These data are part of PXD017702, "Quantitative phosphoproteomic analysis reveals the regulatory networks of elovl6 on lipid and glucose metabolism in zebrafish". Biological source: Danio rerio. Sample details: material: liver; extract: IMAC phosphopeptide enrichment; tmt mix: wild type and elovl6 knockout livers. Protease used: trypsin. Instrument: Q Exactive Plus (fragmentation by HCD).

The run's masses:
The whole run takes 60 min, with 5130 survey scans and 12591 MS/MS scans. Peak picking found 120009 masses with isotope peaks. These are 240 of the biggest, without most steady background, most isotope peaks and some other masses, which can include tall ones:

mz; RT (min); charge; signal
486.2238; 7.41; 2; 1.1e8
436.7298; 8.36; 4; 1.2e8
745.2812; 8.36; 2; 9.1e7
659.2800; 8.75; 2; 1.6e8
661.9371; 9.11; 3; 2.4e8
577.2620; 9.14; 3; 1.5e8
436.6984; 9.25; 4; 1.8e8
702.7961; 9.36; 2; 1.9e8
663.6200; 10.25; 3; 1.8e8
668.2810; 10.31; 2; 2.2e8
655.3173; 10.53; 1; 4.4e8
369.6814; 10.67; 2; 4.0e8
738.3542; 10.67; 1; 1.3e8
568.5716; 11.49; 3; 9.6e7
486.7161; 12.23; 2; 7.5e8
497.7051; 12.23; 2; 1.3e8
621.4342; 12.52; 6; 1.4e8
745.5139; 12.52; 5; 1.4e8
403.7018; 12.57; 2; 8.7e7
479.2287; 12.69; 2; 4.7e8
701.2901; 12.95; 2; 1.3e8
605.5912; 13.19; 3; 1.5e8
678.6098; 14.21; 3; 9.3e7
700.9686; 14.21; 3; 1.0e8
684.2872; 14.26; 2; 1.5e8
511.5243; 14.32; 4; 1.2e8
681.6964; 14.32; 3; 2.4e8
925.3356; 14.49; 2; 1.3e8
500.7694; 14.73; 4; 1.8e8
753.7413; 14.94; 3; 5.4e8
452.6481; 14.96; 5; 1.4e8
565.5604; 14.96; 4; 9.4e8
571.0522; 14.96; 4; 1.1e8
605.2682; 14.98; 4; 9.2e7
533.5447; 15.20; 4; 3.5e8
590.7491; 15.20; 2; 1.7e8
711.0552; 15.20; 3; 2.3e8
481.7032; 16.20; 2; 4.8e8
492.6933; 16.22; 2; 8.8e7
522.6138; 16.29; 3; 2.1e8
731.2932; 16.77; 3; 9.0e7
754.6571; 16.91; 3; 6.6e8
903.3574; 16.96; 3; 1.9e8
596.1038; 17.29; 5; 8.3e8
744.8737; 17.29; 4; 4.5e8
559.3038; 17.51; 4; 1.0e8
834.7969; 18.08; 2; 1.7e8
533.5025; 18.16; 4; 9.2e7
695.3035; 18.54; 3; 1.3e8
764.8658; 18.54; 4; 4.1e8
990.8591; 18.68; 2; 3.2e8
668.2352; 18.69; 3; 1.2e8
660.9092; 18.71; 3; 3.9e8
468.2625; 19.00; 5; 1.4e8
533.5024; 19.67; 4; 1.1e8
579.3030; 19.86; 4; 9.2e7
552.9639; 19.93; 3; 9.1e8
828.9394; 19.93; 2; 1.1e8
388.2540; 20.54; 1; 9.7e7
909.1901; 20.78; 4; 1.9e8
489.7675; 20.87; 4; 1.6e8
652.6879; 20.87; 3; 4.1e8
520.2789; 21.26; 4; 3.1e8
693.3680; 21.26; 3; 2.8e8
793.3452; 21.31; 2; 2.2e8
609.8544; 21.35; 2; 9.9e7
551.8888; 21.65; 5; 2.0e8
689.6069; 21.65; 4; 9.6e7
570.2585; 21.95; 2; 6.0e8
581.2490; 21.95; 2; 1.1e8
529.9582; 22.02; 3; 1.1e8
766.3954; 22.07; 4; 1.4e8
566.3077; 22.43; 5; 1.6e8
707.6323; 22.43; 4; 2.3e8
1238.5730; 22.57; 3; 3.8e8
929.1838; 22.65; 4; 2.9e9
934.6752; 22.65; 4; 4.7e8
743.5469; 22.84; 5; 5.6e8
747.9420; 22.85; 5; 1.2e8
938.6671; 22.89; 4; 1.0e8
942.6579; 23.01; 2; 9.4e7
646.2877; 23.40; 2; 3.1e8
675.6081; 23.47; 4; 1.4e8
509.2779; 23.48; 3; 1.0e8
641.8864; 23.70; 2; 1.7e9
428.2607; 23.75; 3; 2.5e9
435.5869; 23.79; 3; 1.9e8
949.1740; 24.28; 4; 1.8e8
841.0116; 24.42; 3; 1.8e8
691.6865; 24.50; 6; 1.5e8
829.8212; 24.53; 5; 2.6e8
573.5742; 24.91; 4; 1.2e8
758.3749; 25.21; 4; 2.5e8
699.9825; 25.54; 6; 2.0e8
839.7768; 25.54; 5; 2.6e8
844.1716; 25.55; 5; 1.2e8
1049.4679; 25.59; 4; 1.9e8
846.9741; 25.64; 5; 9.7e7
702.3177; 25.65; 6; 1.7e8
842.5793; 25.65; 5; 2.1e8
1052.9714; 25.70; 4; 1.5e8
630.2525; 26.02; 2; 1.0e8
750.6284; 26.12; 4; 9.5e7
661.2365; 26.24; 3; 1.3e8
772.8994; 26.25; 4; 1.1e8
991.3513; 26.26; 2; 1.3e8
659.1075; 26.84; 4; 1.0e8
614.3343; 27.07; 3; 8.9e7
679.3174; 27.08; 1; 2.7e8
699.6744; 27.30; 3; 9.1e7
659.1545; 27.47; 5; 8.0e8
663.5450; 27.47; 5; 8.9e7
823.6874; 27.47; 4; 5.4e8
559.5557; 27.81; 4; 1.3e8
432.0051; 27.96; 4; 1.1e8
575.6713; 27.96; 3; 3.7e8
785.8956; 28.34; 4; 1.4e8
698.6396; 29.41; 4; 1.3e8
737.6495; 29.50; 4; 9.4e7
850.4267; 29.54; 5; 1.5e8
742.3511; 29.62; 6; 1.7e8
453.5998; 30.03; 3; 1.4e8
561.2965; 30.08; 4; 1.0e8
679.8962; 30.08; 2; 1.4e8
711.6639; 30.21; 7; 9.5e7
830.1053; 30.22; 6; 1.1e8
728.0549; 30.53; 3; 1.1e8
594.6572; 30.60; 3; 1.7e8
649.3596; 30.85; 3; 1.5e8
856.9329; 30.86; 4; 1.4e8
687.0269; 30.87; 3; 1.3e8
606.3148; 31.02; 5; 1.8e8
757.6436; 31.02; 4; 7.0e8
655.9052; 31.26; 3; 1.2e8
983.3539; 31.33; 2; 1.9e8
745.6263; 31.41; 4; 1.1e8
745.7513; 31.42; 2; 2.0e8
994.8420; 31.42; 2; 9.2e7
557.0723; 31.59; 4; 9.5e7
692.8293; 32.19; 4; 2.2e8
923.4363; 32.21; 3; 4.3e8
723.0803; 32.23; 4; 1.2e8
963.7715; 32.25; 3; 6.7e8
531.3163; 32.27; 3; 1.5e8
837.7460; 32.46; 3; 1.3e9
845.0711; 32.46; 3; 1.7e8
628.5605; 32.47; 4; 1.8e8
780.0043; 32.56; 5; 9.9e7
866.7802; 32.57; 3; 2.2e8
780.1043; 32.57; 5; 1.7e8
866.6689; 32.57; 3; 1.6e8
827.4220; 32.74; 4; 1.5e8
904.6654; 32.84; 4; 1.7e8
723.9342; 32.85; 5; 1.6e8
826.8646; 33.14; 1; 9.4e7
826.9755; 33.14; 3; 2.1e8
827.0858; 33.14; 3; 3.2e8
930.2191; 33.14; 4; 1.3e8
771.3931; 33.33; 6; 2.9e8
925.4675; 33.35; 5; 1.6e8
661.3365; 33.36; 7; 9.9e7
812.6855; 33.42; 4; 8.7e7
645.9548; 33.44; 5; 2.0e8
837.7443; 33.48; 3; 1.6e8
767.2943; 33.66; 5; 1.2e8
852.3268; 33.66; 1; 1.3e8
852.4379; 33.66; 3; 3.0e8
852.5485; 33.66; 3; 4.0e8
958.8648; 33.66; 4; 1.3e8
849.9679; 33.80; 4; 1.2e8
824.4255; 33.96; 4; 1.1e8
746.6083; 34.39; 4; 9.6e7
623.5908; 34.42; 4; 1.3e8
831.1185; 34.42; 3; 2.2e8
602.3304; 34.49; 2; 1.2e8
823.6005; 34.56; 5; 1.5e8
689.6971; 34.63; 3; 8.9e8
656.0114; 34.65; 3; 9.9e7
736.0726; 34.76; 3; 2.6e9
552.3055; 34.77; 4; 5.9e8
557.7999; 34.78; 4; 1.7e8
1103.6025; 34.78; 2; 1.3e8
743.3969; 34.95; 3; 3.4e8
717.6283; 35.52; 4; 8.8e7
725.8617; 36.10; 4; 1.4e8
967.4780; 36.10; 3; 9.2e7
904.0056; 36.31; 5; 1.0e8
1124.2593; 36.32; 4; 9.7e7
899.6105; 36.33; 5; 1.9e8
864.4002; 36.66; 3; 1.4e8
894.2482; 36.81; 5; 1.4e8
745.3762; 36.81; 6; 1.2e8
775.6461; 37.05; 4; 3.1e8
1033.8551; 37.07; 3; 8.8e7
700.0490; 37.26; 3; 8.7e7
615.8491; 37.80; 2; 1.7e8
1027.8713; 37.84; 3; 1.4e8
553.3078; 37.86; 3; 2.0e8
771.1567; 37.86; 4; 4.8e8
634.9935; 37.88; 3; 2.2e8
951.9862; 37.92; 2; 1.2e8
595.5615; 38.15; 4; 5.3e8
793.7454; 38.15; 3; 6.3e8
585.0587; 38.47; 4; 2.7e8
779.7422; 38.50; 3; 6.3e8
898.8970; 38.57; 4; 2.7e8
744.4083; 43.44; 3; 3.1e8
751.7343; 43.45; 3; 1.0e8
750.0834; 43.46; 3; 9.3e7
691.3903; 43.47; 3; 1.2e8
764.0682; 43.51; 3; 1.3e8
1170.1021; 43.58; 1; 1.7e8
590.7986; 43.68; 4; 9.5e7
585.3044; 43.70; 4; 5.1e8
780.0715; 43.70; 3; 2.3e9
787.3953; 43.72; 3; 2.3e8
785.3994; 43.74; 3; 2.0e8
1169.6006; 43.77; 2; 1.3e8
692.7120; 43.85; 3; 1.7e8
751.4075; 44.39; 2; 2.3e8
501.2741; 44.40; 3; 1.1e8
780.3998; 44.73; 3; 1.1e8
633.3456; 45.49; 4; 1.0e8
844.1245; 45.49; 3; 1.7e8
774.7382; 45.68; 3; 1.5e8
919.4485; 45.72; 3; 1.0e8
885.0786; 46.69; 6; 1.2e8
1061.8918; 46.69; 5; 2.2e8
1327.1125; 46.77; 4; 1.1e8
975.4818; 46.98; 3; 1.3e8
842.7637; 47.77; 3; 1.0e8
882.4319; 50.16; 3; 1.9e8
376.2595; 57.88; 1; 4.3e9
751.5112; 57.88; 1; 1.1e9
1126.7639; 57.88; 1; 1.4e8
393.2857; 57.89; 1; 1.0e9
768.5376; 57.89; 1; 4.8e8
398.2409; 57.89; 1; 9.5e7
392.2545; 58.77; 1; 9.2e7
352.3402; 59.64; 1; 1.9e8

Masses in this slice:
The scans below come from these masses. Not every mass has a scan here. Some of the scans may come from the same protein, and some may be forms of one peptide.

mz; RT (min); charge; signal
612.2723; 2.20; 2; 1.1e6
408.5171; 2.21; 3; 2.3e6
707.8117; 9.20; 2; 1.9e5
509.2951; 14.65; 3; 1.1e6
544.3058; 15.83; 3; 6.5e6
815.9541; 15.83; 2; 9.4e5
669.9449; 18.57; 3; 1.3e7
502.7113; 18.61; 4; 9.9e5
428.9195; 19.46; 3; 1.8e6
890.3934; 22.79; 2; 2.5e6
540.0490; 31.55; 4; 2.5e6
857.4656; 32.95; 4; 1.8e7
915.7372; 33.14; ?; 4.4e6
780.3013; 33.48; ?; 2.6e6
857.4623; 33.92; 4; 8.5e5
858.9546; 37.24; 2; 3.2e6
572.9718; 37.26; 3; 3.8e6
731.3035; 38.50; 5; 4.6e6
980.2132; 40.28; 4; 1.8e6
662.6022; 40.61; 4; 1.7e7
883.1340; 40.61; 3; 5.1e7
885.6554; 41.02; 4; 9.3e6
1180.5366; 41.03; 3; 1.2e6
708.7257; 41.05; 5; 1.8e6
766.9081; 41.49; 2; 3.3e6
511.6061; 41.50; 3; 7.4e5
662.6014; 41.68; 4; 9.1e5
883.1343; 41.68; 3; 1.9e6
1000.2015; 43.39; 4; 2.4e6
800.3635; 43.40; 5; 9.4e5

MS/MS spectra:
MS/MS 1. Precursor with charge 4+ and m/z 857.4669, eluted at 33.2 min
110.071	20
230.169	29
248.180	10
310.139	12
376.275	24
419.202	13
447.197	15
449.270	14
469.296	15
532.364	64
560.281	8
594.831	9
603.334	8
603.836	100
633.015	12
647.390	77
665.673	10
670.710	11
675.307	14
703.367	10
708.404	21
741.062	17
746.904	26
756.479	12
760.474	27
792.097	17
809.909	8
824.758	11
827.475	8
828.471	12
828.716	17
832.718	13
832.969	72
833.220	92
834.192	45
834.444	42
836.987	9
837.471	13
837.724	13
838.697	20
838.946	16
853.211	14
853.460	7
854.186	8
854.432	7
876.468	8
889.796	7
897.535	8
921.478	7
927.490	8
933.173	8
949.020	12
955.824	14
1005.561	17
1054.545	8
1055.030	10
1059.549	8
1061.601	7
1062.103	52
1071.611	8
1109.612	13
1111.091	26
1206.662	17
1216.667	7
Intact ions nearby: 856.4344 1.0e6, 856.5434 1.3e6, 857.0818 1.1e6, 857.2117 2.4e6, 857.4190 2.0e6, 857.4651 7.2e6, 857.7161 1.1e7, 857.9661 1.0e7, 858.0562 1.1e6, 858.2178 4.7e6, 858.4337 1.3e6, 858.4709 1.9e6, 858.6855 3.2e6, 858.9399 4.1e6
Ranking: {"[TMT6plex]-GK[TMT6plex]QPNS[Phospho]K[TMT6plex]EDNEILPPDHLN[Deamidated]GVK[TMT6plex]": 0.75}
Protein: 45 kDa calcium-binding protein (sdf4, Q7ZUC2), if the peptide is right
Peak labels: 376.275 [y1], 532.364 [y3], 647.390 [y4], 760.474 [y5], 897.535 [y6], 449.270 [y6^2], 1109.612 [y8], 1206.662 [y9], 603.836 [y9^2], 876.468 [b9^2], 665.673 [b11^3], 1054.545 [b12^2], 703.367 [b12^3], 1111.091 [b13^2], 741.062 [b13^3], 889.796 [b17^3], 927.490 [b18^3], 594.831 [y9-H2O^2], 708.404 [y11-NH3^2], 827.475 [b9-H3PO4^2], 949.020 [b11-H3PO4^2], 1005.561 [b12-H3PO4^2], 1062.103 [b13-H3PO4^2], 1216.667 [b16-H3PO4^2], 832.969 [parent-H3PO4^4], 853.211 [parent-NH3^4], 310.139 [internal-PPD], 447.197 [internal-PPDH], 560.281 [internal-PPDHL], 675.307 [internal-PPDHLN[Deamidated]], 110.071 [imm H], 230.169 [cleaved tag], 833.220 [parent-H3PO4^4 iso1], 853.460 [parent-NH3^4 iso1]

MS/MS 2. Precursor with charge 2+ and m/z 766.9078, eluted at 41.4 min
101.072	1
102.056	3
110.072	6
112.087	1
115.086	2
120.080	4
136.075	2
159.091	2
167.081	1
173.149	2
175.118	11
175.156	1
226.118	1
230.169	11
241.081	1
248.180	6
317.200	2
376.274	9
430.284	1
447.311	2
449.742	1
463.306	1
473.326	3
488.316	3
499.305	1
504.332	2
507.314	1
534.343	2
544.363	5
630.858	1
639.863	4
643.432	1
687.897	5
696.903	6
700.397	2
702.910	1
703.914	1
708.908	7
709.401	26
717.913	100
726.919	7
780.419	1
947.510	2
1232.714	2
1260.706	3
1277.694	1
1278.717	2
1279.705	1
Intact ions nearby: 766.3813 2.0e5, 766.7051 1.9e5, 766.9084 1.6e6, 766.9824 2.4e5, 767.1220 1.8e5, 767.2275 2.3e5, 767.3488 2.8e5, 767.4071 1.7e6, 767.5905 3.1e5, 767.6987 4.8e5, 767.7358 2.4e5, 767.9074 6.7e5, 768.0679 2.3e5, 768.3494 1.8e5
Ranking: {"[TMT6plex]-SLS[Phospho]RYESLLR": 0.99}
Protein: Plexin A3 (plxna3, B0S5N4)
Peak labels: 175.118 [y1], 488.316 [y4], 780.419 [y6], 317.200 [b1], 430.284 [b2], 499.305 [b3-H3PO4], 947.510 [b6-H3PO4], 1260.706 [b9-H3PO4], 630.858 [b9-H3PO4^2], 717.913 [parent-H3PO4^2], 102.056 [imm E], 112.087 [imm R-NH3], 136.075 [imm Y], 230.169 [cleaved tag]

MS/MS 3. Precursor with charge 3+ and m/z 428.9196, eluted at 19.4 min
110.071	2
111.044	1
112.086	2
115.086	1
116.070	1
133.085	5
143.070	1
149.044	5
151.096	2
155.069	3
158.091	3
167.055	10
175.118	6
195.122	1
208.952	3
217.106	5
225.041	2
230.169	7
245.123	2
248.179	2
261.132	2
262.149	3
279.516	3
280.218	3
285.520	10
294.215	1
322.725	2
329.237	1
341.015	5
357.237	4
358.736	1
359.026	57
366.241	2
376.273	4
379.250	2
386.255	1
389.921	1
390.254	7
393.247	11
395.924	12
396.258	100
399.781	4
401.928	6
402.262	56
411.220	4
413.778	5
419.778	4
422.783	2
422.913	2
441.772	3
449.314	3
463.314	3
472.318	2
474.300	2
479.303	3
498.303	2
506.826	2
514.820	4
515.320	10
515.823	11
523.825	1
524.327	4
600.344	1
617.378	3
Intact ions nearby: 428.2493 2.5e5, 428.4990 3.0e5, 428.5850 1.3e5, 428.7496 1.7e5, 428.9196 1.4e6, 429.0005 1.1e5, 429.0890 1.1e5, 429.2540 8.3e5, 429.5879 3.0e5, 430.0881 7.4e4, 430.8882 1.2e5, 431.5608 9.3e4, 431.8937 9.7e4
Ranking: {"[TMT6plex]-K[TMT6plex]GS[Phospho]LVSR": 0.75}
Protein: Max-like protein X (mlx, A0A8M1N6M0), if the peptide is right
Peak labels: 175.118 [y1], 262.149 [y2], 474.300 [y4], 294.215 [b1^2], 322.725 [b2^2], 158.091 [y1-NH3], 245.123 [y2-NH3], 600.344 [y6-H3PO4], 357.237 [b3-H3PO4^2], 413.778 [b4-H3PO4^2], 463.314 [b5-H3PO4^2], 506.826 [b6-H3PO4^2], 396.258 [parent-H3PO4^3], 422.913 [parent-H2O^3], 112.086 [imm R-NH3], 230.169 [cleaved tag]

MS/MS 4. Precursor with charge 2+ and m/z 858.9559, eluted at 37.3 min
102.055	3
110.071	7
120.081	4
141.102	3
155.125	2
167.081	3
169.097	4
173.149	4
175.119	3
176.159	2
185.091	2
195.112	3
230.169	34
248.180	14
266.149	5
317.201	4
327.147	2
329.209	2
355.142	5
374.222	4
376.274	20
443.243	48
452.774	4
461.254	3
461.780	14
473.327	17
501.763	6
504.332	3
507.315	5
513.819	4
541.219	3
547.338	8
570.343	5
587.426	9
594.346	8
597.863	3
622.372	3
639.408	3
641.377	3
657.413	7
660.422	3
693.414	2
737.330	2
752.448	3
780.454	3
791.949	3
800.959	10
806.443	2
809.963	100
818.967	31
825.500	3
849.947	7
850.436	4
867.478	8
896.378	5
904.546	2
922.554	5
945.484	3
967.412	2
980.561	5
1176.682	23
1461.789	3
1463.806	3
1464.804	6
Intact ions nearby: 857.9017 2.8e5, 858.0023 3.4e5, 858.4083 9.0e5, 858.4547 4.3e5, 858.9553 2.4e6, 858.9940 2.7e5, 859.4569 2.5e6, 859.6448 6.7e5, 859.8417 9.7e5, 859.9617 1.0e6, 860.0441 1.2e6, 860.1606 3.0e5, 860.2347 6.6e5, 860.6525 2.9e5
Ranking: {"[TMT6plex]-SGS[Phospho]PVLSSVSMK[TMT6plex]": 0.99}
Protein: Uncharacterized protein isoform X1 (LOC568664, A0AC58IGN8)
Peak labels: 376.274 [y1], 507.315 [y2], 594.346 [y3], 693.414 [y4], 867.478 [y6], 980.561 [y7], 1176.682 [y9], 317.201 [b1], 374.222 [b2], 541.219 [b3], 443.243 [b3-H3PO4], 752.448 [b6-H3PO4], 809.963 [parent-H3PO4^2], 849.947 [parent-H2O^2], 230.169 [cleaved tag]

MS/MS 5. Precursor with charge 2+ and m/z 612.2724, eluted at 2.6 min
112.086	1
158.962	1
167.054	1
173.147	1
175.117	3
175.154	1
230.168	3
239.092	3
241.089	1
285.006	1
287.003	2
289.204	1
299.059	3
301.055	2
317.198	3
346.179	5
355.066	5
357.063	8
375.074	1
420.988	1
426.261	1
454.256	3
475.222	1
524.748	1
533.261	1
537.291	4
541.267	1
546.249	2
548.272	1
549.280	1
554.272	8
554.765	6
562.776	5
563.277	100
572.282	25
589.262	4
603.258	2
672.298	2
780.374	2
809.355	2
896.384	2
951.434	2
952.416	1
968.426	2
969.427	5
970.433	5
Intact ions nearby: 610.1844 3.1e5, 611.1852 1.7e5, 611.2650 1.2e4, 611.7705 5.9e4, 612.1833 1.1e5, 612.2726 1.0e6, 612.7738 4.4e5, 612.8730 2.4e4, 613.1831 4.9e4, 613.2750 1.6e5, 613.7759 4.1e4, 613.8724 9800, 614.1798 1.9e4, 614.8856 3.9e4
Ranking: {"[TMT6plex]-SHT[Phospho]NEGNR": 0.99}
Protein: Protein NDRG1a isoform X1 (ndrg1a, A0AC58HZ95)
Peak labels: 175.117 [y1], 346.179 [y3], 475.222 [y4], 589.262 [y5], 317.198 [b1], 454.256 [b2], 672.298 [y6-H3PO4], 809.355 [y7-H3PO4], 537.291 [b3-H3PO4], 780.374 [b5-H3PO4], 951.434 [b7-H3PO4], 289.204 [a1], 426.261 [a2], 563.277 [parent-H3PO4^2], 603.258 [parent-H2O^2], 112.086 [imm R-NH3], 230.168 [cleaved tag]

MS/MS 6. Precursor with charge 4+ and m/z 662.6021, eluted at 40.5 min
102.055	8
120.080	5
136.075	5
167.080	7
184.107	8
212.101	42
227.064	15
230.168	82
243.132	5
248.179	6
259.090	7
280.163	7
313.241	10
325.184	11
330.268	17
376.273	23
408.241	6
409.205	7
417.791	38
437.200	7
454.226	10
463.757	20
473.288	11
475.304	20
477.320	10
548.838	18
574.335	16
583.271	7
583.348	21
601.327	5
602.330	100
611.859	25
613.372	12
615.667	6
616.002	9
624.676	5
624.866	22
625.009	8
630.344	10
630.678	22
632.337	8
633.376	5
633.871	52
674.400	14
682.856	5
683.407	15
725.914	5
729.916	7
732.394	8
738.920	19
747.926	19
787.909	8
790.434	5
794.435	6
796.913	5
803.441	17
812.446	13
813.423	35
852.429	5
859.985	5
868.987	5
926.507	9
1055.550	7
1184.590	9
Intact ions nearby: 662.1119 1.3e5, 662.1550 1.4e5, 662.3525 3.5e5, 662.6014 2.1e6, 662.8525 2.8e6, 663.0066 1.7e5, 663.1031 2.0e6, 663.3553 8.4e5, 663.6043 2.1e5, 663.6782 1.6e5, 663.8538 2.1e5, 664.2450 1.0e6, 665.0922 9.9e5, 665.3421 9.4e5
Ranking: {"[Acetyl]-SDK[TMT6plex]PNLEEVTS[Phospho]FDK[TMT6plex]TK[TMT6plex]": 0.99}
Protein: Thymosin beta (tmsb4x, Q45QT2)
Peak labels: 376.273 [y1], 477.320 [y2], 417.791 [y3^2], 475.304 [y4^2], 548.838 [y5^2], 632.337 [y6^2], 682.856 [y7^2], 732.394 [y8^2], 796.913 [y9^2], 602.330 [b3], 813.423 [b5], 926.507 [b6], 463.757 [b6^2], 1055.550 [b7], 1184.590 [b8], 583.348 [y6-H3PO4^2], 633.871 [y7-H3PO4^2], 683.407 [y8-H3PO4^2], 747.926 [y9-H3PO4^2], 787.909 [y9-H2O^2], 812.446 [y10-H3PO4^2], 852.429 [y10-H2O^2], 868.987 [y11-H3PO4^2], 227.064 [b2-H2O], 102.055 [a1], 574.335 [a3], 184.107 [internal-PN-CO], 212.101 [internal-PN], 243.132 [internal-LE], 259.090 [internal-EE], 325.184 [internal-PNL], 454.226 [internal-PNLE], 473.288 [internal-DK[TMT6plex]], 583.271 [internal-PNLEE], 120.080 [imm F], 230.168 [cleaved tag]

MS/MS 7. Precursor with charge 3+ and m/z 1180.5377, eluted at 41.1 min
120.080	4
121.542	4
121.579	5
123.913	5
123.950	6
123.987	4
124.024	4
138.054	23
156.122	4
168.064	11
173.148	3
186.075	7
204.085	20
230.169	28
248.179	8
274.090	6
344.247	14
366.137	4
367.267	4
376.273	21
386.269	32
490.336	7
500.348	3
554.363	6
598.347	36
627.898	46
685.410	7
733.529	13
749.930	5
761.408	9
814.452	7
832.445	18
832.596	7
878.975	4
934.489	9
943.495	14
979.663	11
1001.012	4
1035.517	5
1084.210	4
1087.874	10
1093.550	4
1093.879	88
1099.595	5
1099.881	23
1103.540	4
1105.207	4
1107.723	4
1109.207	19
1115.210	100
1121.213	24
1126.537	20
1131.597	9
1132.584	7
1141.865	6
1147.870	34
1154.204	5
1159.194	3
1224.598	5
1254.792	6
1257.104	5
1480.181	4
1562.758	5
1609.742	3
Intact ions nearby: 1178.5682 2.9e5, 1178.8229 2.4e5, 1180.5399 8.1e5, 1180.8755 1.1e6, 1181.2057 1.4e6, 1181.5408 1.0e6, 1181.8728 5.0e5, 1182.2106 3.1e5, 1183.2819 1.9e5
Ranking: {"[TMT6plex]-RPDYAPM[Oxidation]ES[Phospho]S[Phospho]DEEEEDFQFVK[TMT6plex]K[TMT6plex]": 0.99}
Protein: Microfibrillar-associated protein 1 (mfap1, Q7ZTX7)
Peak labels: 376.273 [y1], 733.529 [y2], 367.267 [y2^2], 832.596 [y3], 979.663 [y4], 490.336 [y4^2], 1107.723 [y5], 554.363 [y5^2], 1254.792 [y6], 627.898 [y6^2], 685.410 [y7^2], 749.930 [y8^2], 814.452 [y9^2], 878.975 [y10^2], 943.495 [y11^2], 1001.012 [y12^2], 386.269 [b1], 598.347 [b3], 761.408 [b4], 832.445 [b5], 934.489 [y11-H2O^2], 1035.517 [y13-H3PO4^2], 1147.870 [parent-H3PO4^3], 1159.194 [parent-CH4SO^3], 120.080 [imm F], 230.169 [cleaved tag]

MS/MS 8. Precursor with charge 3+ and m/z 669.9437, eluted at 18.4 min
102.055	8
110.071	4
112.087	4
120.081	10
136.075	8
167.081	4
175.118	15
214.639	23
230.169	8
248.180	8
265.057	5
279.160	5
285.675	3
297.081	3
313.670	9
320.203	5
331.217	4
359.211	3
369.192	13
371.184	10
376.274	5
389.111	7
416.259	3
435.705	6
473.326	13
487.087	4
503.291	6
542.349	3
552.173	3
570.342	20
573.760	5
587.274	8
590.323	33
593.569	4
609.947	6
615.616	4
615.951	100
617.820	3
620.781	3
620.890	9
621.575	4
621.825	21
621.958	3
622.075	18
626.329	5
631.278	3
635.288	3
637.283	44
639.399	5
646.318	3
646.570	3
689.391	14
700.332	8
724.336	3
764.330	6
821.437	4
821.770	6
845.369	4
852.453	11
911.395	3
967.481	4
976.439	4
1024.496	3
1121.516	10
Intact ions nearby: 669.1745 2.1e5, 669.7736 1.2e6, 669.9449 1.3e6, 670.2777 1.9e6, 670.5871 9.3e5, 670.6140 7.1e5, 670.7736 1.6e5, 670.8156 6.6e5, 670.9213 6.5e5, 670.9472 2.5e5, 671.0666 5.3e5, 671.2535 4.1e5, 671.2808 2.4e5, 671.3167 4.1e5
Ranking: {"[TMT6plex]-EM[Oxidation]EEFEEDS[Phospho]EPRR": 0.99}
Protein: 45 kDa calcium-binding protein (sdf4, Q7ZUC2)
Peak labels: 175.118 [y1], 331.217 [y2], 214.639 [y3^2], 279.160 [y4^2], 359.211 [b1], 635.288 [b3], 764.330 [b4], 911.395 [b5], 626.329 [y5-H3PO4], 313.670 [y5-H3PO4^2], 371.184 [y6-H3PO4^2], 435.705 [y7-H3PO4^2], 573.760 [y9-H3PO4^2], 700.332 [b4-CH4SO], 976.439 [b6-CH4SO], 637.283 [parent-H3PO4^3], 102.055 [imm E], 112.087 [imm R-NH3], 120.081 [imm F], 230.169 [cleaved tag]

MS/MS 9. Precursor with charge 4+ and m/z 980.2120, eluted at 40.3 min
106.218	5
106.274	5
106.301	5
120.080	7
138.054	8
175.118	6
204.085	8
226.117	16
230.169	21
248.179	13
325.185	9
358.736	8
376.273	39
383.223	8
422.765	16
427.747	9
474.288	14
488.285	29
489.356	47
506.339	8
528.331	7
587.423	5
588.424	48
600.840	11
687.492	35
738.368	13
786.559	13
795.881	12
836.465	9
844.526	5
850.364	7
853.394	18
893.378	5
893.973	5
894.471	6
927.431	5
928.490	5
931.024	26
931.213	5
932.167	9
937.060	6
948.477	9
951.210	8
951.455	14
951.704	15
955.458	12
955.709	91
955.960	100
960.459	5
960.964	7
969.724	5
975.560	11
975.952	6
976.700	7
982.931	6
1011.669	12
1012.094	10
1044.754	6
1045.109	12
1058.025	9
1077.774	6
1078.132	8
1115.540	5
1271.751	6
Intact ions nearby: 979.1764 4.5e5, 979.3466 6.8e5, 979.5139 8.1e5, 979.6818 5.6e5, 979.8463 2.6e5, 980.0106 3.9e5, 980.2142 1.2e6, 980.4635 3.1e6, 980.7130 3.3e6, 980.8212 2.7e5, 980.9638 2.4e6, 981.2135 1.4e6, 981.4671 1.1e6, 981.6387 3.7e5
Ranking: {"[TMT6plex]-K[TMT6plex]EQMPQC[Carbamidomethyl]DDDSGDS[Phospho]DREDEMPQVVVLK[TMT6plex]": 0.95}
Protein: Uncharacterized protein KIAA1143 homolog (wu:fa20b03, F1Q4N6)
Peak labels: 376.273 [y1], 489.356 [y2], 588.424 [y3], 687.492 [y4], 786.559 [y5], 1011.669 [y7], 506.339 [y7^2], 1271.751 [y9], 836.465 [y12^2], 893.973 [y13^2], 587.423 [b1], 358.736 [b2^2], 844.526 [b3], 422.765 [b3^2], 975.560 [b4], 488.285 [b4^2], 600.840 [b6^2], 738.368 [b8^2], 795.881 [b9^2], 853.394 [b10^2], 982.931 [b13^2], 969.724 [b20^3], 1044.754 [b22^3], 1077.774 [b23^3], 928.490 [y14-H3PO4^2], 1058.025 [y17-H3PO4^2], 1115.540 [y18-H3PO4^2], 955.709 [parent-H3PO4^4], 975.952 [parent-NH3^4], 226.117 [internal-PQ], 325.185 [internal-PQV], 230.169 [cleaved tag], 894.471 [y13^2 iso1], 955.960 [parent-H3PO4^4 iso1]

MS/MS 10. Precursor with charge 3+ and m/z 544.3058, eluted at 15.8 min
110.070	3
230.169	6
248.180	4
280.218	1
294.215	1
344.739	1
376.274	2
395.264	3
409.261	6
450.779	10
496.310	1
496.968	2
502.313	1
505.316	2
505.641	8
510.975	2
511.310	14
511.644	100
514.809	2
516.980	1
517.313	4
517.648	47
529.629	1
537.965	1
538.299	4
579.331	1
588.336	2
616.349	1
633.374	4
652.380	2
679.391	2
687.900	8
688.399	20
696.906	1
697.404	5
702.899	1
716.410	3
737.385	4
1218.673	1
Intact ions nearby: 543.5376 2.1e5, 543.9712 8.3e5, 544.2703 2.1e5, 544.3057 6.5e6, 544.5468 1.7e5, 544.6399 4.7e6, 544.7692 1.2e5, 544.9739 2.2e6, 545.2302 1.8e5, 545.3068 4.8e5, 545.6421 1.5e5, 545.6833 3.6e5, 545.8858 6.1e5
Ranking: {"[TMT6plex]-K[TMT6plex]TET[Phospho]QEK[TMT6plex]": 0.99}
Protein: Thymosin beta (tmsb4x, Q45QT2)
Peak labels: 376.274 [y1], 505.316 [y2], 633.374 [y3], 294.215 [b1^2], 344.739 [b2^2], 409.261 [b3^2], 616.349 [y3-NH3], 716.410 [y4-H3PO4], 450.779 [b4-H3PO4^2], 514.809 [b5-H3PO4^2], 579.331 [b6-H3PO4^2], 511.644 [parent-H3PO4^3], 538.299 [parent-H2O^3], 230.169 [cleaved tag]

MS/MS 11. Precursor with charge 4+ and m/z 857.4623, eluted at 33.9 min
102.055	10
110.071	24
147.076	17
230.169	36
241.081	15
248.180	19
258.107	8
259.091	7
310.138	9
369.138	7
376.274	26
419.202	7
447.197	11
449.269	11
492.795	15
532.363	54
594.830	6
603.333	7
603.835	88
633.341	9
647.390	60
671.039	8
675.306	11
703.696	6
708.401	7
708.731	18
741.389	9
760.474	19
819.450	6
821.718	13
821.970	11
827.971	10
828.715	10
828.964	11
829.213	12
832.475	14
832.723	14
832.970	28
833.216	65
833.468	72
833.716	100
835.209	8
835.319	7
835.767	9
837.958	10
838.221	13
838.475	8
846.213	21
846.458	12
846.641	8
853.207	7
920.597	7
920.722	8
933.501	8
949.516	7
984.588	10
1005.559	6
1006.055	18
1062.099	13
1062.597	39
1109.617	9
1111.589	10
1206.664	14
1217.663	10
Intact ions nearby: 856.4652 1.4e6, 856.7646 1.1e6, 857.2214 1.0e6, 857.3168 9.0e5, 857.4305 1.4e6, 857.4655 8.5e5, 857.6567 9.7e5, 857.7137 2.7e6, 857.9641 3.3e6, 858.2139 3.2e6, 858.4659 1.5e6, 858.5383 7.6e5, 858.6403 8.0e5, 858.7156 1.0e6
Ranking: {"[TMT6plex]-GK[TMT6plex]QPNS[Phospho]K[TMT6plex]EDNEILPPDHLN[Deamidated]GVK[TMT6plex]": 0.45}
Protein: 45 kDa calcium-binding protein (sdf4, Q7ZUC2), if the peptide is right
Peak labels: 376.274 [y1], 532.363 [y3], 647.390 [y4], 760.474 [y5], 449.269 [y6^2], 1109.617 [y8], 1206.664 [y9], 603.835 [y9^2], 594.830 [y9-H2O^2], 708.401 [y11-NH3^2], 1005.559 [b12-H3PO4^2], 1062.099 [b13-H3PO4^2], 832.970 [parent-H3PO4^4], 853.207 [parent-NH3^4], 310.138 [internal-PPD], 447.197 [internal-PPDH], 675.306 [internal-PPDHLN[Deamidated]], 102.055 [imm E], 110.071 [imm H], 230.169 [cleaved tag], 833.216 [parent-H3PO4^4 iso1], 833.468 [parent-H3PO4^4 iso2], 833.716 [parent-H3PO4^4 iso3]

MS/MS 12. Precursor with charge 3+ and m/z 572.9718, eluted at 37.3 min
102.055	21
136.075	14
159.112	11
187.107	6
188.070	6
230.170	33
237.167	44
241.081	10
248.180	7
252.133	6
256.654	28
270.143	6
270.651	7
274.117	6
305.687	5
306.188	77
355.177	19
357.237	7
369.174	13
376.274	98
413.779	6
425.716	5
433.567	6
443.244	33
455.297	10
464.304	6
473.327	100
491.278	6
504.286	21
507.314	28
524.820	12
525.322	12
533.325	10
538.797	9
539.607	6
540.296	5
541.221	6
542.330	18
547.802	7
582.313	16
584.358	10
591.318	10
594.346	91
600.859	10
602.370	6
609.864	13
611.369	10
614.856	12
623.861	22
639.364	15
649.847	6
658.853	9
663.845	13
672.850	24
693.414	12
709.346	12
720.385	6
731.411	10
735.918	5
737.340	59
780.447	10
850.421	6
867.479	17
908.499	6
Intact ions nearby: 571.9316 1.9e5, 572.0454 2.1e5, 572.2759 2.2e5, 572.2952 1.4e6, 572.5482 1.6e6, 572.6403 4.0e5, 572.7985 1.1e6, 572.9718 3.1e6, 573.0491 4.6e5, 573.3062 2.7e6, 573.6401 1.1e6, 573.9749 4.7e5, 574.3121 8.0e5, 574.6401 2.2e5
Same neutral mass as scan 4, in a different charge state and at about the same time. The peaks in common include that scan's b3, y1, y2, y3, y4 and y6.
Ranking: {"[TMT6plex]-SGS[Phospho]PVLSSVSMK[TMT6plex]": 0.90, "[TMT6plex]-S[Phospho]GSPVLSSVSMK[TMT6plex]": 0.10}
Protein: Uncharacterized protein isoform X1 (LOC568664, A0AC58IGN8)
Peak labels for the leading candidate: 376.274 [y1], 507.314 [y2], 594.346 [y3], 693.414 [y4], 780.447 [y5], 867.479 [y6], 541.221 [b3], 737.340 [b5], 850.421 [b6], 443.244 [b3-H3PO4], 540.296 [b4-H3PO4], 639.364 [b5-H3PO4], 709.346 [a5], 230.170 [cleaved tag]

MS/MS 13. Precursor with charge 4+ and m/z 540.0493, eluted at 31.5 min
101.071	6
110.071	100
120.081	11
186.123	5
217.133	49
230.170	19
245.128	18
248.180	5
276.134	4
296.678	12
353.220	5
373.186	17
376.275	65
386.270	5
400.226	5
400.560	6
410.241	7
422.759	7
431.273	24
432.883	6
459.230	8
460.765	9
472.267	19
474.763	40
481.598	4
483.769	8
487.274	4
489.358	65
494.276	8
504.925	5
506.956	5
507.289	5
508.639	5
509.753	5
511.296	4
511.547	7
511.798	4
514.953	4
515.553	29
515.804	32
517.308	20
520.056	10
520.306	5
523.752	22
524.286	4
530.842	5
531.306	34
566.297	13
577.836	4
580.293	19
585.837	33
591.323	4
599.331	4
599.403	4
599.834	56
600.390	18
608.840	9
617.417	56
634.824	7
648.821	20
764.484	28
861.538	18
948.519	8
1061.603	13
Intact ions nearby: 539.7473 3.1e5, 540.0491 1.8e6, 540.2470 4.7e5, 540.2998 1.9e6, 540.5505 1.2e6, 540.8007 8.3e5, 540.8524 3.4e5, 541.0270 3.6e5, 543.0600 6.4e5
Ranking: {"[TMT6plex]-RHS[Phospho]LNEIHPFQLK[TMT6plex]": 0.99}
Protein: Si:dkey-16j16.4 (si:dkey-16j16.4, E7EY77)
Peak labels: 376.275 [y1], 489.358 [y2], 617.417 [y3], 764.484 [y4], 861.538 [y5], 431.273 [y5^2], 386.270 [b1], 459.230 [b5^2], 523.752 [b6^2], 580.293 [b7^2], 648.821 [b8^2], 432.883 [b8^3], 599.403 [y3-H2O], 600.390 [y3-NH3], 422.759 [y5-NH3^2], 296.678 [b3-H3PO4^2], 353.220 [b4-H3PO4^2], 410.241 [b5-H3PO4^2], 948.519 [b6-H3PO4], 474.763 [b6-H3PO4^2], 1061.603 [b7-H3PO4], 531.306 [b7-H3PO4^2], 599.834 [b8-H3PO4^2], 515.553 [parent-H3PO4^4], 217.133 [internal-PF-CO], 245.128 [internal-PF], 276.134 [internal-FQ], 373.186 [internal-PFQ], 101.071 [imm Q], 110.071 [imm H], 120.081 [imm F], 230.170 [cleaved tag], 515.804 [parent-H3PO4^4 iso1]

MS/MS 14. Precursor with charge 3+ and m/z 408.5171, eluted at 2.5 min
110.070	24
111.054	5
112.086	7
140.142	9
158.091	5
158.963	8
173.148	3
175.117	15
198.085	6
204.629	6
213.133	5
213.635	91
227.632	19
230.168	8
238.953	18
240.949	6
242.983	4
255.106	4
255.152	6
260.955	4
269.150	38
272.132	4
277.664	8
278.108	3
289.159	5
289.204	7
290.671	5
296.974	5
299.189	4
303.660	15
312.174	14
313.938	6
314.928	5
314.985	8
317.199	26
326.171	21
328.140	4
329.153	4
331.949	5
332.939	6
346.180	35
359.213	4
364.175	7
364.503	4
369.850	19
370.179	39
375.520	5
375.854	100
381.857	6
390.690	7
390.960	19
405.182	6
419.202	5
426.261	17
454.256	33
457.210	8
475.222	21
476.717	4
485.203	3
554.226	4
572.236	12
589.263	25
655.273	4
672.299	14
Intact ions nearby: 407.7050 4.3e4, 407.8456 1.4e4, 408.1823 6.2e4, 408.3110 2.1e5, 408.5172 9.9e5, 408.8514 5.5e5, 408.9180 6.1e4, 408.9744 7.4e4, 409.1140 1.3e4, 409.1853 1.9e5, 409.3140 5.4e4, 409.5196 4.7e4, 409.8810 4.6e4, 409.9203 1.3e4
The same neutral mass as scan 5, at another charge and at about the same time. Recurring here: scan 5's b1, b2, y1, y3, y4 and y5.
Ranking: {"[TMT6plex]-SHT[Phospho]NEGNR": 0.99}
Protein: Protein NDRG1a isoform X1 (ndrg1a, A0AC58HZ95)
Peak labels: 175.117 [y1], 289.159 [y2], 346.180 [y3], 475.222 [y4], 589.263 [y5], 317.199 [b1], 454.256 [b2], 227.632 [b2^2], 158.091 [y1-NH3], 272.132 [y2-NH3], 329.153 [y3-NH3], 457.210 [y4-H2O], 572.236 [y5-NH3], 672.299 [y6-H3PO4], 405.182 [y7-H3PO4^2], 269.150 [b3-H3PO4^2], 326.171 [b4-H3PO4^2], 390.690 [b5-H3PO4^2], 419.202 [b6-H3PO4^2], 289.204 [a1], 426.261 [a2], 375.854 [parent-H3PO4^3], 110.070 [imm H], 112.086 [imm R-NH3], 230.168 [cleaved tag]

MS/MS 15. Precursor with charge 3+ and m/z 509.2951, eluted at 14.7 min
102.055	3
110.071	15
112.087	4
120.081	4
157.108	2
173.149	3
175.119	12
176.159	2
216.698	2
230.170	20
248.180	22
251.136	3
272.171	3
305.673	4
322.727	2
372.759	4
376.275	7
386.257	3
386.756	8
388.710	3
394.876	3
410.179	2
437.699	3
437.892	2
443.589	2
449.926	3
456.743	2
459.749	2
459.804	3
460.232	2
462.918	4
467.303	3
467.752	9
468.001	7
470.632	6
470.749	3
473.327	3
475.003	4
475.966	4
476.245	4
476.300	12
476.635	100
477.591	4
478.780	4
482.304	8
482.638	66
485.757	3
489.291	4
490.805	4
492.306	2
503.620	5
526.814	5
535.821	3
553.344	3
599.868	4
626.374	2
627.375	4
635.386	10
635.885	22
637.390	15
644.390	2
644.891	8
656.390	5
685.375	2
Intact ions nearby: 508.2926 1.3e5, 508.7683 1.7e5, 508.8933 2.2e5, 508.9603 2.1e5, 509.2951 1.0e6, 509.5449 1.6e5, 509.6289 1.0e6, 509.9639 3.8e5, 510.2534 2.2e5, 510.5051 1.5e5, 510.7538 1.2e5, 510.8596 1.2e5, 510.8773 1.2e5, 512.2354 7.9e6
Ranking: {"[TMT6plex]-GK[TMT6plex]QPNS[Phospho]K[TMT6plex]": 0.95}
Protein: 45 kDa calcium-binding protein (sdf4, Q7ZUC2)
Peak labels: 376.275 [y1], 322.727 [b2^2], 386.756 [b3^2], 492.306 [b5^2], 656.390 [y4-H3PO4], 526.814 [b6-H3PO4^2], 476.635 [parent-H3PO4^3], 503.620 [parent-NH3^3], 230.170 [cleaved tag]

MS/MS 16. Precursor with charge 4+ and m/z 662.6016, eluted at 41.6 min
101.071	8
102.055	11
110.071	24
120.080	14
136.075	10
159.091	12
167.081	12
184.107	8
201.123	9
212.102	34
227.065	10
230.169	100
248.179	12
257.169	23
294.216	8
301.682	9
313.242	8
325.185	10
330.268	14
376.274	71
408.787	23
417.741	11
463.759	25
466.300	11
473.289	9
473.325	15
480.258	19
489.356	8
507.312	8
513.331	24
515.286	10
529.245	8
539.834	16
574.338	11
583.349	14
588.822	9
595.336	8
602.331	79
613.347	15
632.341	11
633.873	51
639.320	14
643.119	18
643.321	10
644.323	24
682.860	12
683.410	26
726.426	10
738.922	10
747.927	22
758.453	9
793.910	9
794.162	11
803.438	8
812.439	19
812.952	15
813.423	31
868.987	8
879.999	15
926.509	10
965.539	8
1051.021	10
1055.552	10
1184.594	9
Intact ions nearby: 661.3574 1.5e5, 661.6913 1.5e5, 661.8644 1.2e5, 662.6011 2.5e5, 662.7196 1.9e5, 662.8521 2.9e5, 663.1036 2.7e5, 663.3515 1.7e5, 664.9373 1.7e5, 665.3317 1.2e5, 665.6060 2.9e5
Same precursor as scan 6. A modification may sit on another residue here, which would move the fragments between the two sites. Recurring here: that scan's b5, b6, b6^2, b7, b8, y1, y6^2 and y7^2.
Ranking: {"[Acetyl]-SDK[TMT6plex]PNLEEVTSFDK[TMT6plex]T[Phospho]K[TMT6plex]": 0.99}
Protein: Thymosin beta (tmsb4x, Q45QT2)
Peak labels: 376.274 [y1], 515.286 [y4^2], 588.822 [y5^2], 632.341 [y6^2], 682.860 [y7^2], 602.331 [b3], 813.423 [b5], 926.509 [b6], 463.759 [b6^2], 1055.552 [b7], 1184.594 [b8], 408.787 [y3-H3PO4^2], 466.300 [y4-H3PO4^2], 539.834 [y5-H3PO4^2], 583.349 [y6-H3PO4^2], 633.873 [y7-H3PO4^2], 683.410 [y8-H3PO4^2], 747.927 [y9-H3PO4^2], 868.987 [y11-H3PO4^2], 227.065 [b2-H2O], 102.055 [a1], 574.338 [a3], 184.107 [internal-PN-CO], 201.123 [internal-VT], 212.102 [internal-PN], 325.185 [internal-PNL], 473.289 [internal-DK[TMT6plex]], 120.080 [imm F], 230.169 [cleaved tag]

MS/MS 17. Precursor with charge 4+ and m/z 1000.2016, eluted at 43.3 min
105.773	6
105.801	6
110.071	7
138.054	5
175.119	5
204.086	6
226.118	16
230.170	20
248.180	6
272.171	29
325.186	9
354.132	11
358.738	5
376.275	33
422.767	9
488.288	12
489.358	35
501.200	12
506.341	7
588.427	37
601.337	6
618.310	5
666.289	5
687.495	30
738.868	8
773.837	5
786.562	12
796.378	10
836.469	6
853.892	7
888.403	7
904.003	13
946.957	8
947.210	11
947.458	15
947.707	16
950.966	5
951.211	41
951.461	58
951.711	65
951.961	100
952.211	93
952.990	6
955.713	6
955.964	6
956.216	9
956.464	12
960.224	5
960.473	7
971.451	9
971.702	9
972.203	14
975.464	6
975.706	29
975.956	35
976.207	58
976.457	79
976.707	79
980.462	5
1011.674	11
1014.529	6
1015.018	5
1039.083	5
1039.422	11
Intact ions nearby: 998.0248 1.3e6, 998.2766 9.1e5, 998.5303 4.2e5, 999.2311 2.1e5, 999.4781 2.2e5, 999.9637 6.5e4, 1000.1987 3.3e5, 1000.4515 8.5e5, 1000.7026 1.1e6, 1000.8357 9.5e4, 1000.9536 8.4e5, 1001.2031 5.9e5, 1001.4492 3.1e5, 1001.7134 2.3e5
Against scan 9, the neutral mass is about 79.96 Da heavier. Recurring here: scan 9's y1, y2, y3, y4, y5, y7, y7^2 and y12^2.
Ranking: {"[TMT6plex]-K[TMT6plex]EQMPQC[Carbamidomethyl]DDDS[Phospho]GDS[Phospho]DREDEMPQVVVLK[TMT6plex]": 0.90}
Protein: Uncharacterized protein KIAA1143 homolog (wu:fa20b03, F1Q4N6)
Peak labels: 376.275 [y1], 489.358 [y2], 588.427 [y3], 687.495 [y4], 786.562 [y5], 1011.674 [y7], 506.341 [y7^2], 836.469 [y12^2], 358.738 [b2^2], 422.767 [b3^2], 488.288 [b4^2], 975.706 [parent-H3PO4^4], 230.170 [cleaved tag], 975.956 [parent-H3PO4^4 iso1], 976.207 [parent-H3PO4^4 iso2], 976.457 [parent-H3PO4^4 iso3]

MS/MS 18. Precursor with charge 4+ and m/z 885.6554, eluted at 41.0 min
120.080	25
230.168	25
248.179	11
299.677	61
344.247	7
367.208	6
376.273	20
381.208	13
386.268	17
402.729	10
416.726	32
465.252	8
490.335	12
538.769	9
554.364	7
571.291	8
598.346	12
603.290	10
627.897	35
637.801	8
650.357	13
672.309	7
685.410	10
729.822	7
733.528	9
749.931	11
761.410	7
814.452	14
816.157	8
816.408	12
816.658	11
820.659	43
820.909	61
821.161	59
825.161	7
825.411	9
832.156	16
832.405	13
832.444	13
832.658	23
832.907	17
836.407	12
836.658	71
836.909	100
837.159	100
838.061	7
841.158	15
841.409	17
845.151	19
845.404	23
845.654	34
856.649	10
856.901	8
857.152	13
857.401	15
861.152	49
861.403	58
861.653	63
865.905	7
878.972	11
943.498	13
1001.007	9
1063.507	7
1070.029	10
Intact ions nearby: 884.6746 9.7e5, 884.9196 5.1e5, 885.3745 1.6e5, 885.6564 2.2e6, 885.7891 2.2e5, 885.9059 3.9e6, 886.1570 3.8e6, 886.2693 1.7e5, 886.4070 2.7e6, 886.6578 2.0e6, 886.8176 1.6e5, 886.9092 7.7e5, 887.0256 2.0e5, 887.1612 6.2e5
Same neutral mass as scan 7, in a different charge state and at about the same time. Recurring here: scan 7's y5^2, y6^2, y7^2, y8^2, y9^2, y10^2, y11^2 and y12^2.
Ranking: {"[TMT6plex]-RPDYAPM[Oxidation]ES[Phospho]S[Phospho]DEEEEDFQFVK[TMT6plex]K[TMT6plex]": 0.99}
Protein: Microfibrillar-associated protein 1 (mfap1, Q7ZTX7)
Peak labels: 376.273 [y1], 733.528 [y2], 490.335 [y4^2], 554.364 [y5^2], 627.897 [y6^2], 685.410 [y7^2], 749.931 [y8^2], 814.452 [y9^2], 878.972 [y10^2], 943.498 [y11^2], 1001.007 [y12^2], 386.268 [b1], 598.346 [b3], 299.677 [b3^2], 761.410 [b4], 381.208 [b4^2], 832.444 [b5], 416.726 [b5^2], 465.252 [b6^2], 538.769 [b7^2], 603.290 [b8^2], 637.801 [b9-H3PO4^2], 861.152 [parent-H3PO4^4], 120.080 [imm F], 230.168 [cleaved tag], 861.403 [parent-H3PO4^4 iso1], 861.653 [parent-H3PO4^4 iso2]

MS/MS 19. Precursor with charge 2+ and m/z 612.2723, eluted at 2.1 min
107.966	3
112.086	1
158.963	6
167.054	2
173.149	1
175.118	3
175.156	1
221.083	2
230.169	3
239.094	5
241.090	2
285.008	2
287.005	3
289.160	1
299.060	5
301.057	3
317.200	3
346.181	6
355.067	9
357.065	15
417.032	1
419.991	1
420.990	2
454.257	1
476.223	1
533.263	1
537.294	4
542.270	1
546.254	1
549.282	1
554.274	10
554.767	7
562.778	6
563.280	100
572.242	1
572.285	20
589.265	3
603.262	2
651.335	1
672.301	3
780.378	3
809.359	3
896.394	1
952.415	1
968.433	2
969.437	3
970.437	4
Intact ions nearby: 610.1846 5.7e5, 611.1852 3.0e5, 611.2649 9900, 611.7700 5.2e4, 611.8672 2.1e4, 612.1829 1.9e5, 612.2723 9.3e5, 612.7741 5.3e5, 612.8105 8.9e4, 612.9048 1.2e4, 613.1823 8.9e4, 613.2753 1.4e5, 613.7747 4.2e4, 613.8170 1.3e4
Same precursor as scan 5. Recurring here: that scan's b1, b2, y1, y3 and y5.
Ranking: {"[TMT6plex]-SHT[Phospho]NEGNR": 0.99}
Protein: Protein NDRG1a isoform X1 (ndrg1a, A0AC58HZ95)
Peak labels: 175.118 [y1], 289.160 [y2], 346.181 [y3], 589.265 [y5], 317.200 [b1], 454.257 [b2], 572.242 [y5-NH3], 672.301 [y6-H3PO4], 809.359 [y7-H3PO4], 537.294 [b3-H3PO4], 651.335 [b4-H3PO4], 780.378 [b5-H3PO4], 476.223 [b7-H3PO4^2], 563.280 [parent-H3PO4^2], 603.262 [parent-H2O^2], 112.086 [imm R-NH3], 230.169 [cleaved tag]

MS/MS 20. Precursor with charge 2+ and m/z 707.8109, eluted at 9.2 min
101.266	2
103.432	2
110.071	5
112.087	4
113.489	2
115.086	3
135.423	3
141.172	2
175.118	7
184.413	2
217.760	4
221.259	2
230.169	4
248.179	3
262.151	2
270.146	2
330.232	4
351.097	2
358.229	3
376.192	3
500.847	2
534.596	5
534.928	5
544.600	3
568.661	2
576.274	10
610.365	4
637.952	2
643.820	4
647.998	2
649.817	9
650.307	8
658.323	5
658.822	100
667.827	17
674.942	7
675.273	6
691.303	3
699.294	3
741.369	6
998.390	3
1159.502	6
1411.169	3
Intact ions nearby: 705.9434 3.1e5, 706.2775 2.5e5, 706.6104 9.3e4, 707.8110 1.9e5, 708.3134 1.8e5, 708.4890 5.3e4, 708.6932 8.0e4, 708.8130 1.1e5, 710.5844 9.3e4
Ranking: {"[TMT6plex]-QQAS[Phospho]DAENSR": 0.99}
Protein: Guanylate-binding protein 4 (unm_sa911, A0AC58HP95)
Peak labels: 175.118 [y1], 262.151 [y2], 376.192 [y3], 576.274 [y5], 691.303 [y6], 358.229 [b1], 741.369 [b5-H3PO4], 330.232 [a1], 658.822 [parent-H3PO4^2], 699.294 [parent-NH3^2], 112.087 [imm R-NH3], 230.169 [cleaved tag]

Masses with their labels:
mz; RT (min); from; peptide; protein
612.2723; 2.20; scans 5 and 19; [TMT6plex]-SHT[Phospho]NEGNR; ndrg1a
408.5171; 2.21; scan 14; [TMT6plex]-SHT[Phospho]NEGNR; ndrg1a
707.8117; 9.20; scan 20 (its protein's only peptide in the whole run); [TMT6plex]-QQAS[Phospho]DAENSR; Guanylate-binding protein 4 (A0AC58HP95) (rests on one peptide)
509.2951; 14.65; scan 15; [TMT6plex]-GK[TMT6plex]QPNS[Phospho]K[TMT6plex]; sdf4
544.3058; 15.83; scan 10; [TMT6plex]-K[TMT6plex]TET[Phospho]QEK[TMT6plex]; tmsb4x
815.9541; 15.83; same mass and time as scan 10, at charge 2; [TMT6plex]-K[TMT6plex]TET[Phospho]QEK[TMT6plex]; tmsb4x
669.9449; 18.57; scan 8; [TMT6plex]-EM[Oxidation]EEFEEDS[Phospho]EPRR; sdf4
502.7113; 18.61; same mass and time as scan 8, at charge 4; [TMT6plex]-EM[Oxidation]EEFEEDS[Phospho]EPRR; sdf4
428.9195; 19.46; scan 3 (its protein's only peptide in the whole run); [TMT6plex]-K[TMT6plex]GS[Phospho]LVSR (uncertain); mlx, if the peptide is right (rests on one peptide)
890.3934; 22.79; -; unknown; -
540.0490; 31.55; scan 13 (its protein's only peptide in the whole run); [TMT6plex]-RHS[Phospho]LNEIHPFQLK[TMT6plex]; si:dkey-16j16.4 (rests on one peptide)
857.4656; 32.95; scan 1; [TMT6plex]-GK[TMT6plex]QPNS[Phospho]K[TMT6plex]EDNEILPPDHLN[Deamidated]GVK[TMT6plex] (uncertain); sdf4, if the peptide is right
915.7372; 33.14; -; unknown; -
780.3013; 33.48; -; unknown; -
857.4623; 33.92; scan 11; [TMT6plex]-GK[TMT6plex]QPNS[Phospho]K[TMT6plex]EDNEILPPDHLN[Deamidated]GVK[TMT6plex] (only a guess); sdf4, if the peptide is right
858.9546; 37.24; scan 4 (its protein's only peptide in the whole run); [TMT6plex]-SGS[Phospho]PVLSSVSMK[TMT6plex]; Uncharacterized protein isoform X1 (A0AC58IGN8) (rests on one peptide)
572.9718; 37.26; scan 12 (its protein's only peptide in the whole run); [TMT6plex]-SGS[Phospho]PVLSSVSMK[TMT6plex] (site uncertain); Uncharacterized protein isoform X1 (A0AC58IGN8) (rests on one peptide)
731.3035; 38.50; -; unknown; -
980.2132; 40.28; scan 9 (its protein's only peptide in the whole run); [TMT6plex]-K[TMT6plex]EQMPQC[Carbamidomethyl]DDDSGDS[Phospho]DREDEMPQVVVLK[TMT6plex]; wu:fa20b03 (rests on one peptide)
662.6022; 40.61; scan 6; [Acetyl]-SDK[TMT6plex]PNLEEVTS[Phospho]FDK[TMT6plex]TK[TMT6plex]; tmsb4x
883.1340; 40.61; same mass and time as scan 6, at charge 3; [Acetyl]-SDK[TMT6plex]PNLEEVTS[Phospho]FDK[TMT6plex]TK[TMT6plex]; tmsb4x
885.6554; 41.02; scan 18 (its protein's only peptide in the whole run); [TMT6plex]-RPDYAPM[Oxidation]ES[Phospho]S[Phospho]DEEEEDFQFVK[TMT6plex]K[TMT6plex]; mfap1 (rests on one peptide)
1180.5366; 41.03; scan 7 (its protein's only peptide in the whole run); [TMT6plex]-RPDYAPM[Oxidation]ES[Phospho]S[Phospho]DEEEEDFQFVK[TMT6plex]K[TMT6plex]; mfap1 (rests on one peptide)
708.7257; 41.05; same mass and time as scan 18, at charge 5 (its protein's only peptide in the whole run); [TMT6plex]-RPDYAPM[Oxidation]ES[Phospho]S[Phospho]DEEEEDFQFVK[TMT6plex]K[TMT6plex]; mfap1 (rests on one peptide)
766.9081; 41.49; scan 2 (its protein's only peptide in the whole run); [TMT6plex]-SLS[Phospho]RYESLLR; plxna3 (rests on one peptide)
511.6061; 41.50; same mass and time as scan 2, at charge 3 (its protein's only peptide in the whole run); [TMT6plex]-SLS[Phospho]RYESLLR; plxna3 (rests on one peptide)
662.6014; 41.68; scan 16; [Acetyl]-SDK[TMT6plex]PNLEEVTSFDK[TMT6plex]T[Phospho]K[TMT6plex]; tmsb4x
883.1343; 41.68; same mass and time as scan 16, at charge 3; [Acetyl]-SDK[TMT6plex]PNLEEVTSFDK[TMT6plex]T[Phospho]K[TMT6plex]; tmsb4x
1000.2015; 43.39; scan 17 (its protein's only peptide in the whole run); [TMT6plex]-K[TMT6plex]EQMPQC[Carbamidomethyl]DDDS[Phospho]GDS[Phospho]DREDEMPQVVVLK[TMT6plex]; wu:fa20b03 (rests on one peptide)
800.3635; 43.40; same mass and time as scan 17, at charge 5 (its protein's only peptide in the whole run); [TMT6plex]-K[TMT6plex]EQMPQC[Carbamidomethyl]DDDS[Phospho]GDS[Phospho]DREDEMPQVVVLK[TMT6plex]; wu:fa20b03 (rests on one peptide)

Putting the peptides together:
- Scans 6, 10 and 16: 2 peptides of Thymosin beta (tmsb4x, Q45QT2). These scans cover residues 2-17 and 20-26 of its 44 residues.
- Scans 8 and 15: 2 peptides of 45 kDa calcium-binding protein (sdf4, Q7ZUC2). These scans cover residues 39-45 and 80-92 of its 356 residues. Scans 1 and 11 may belong here too.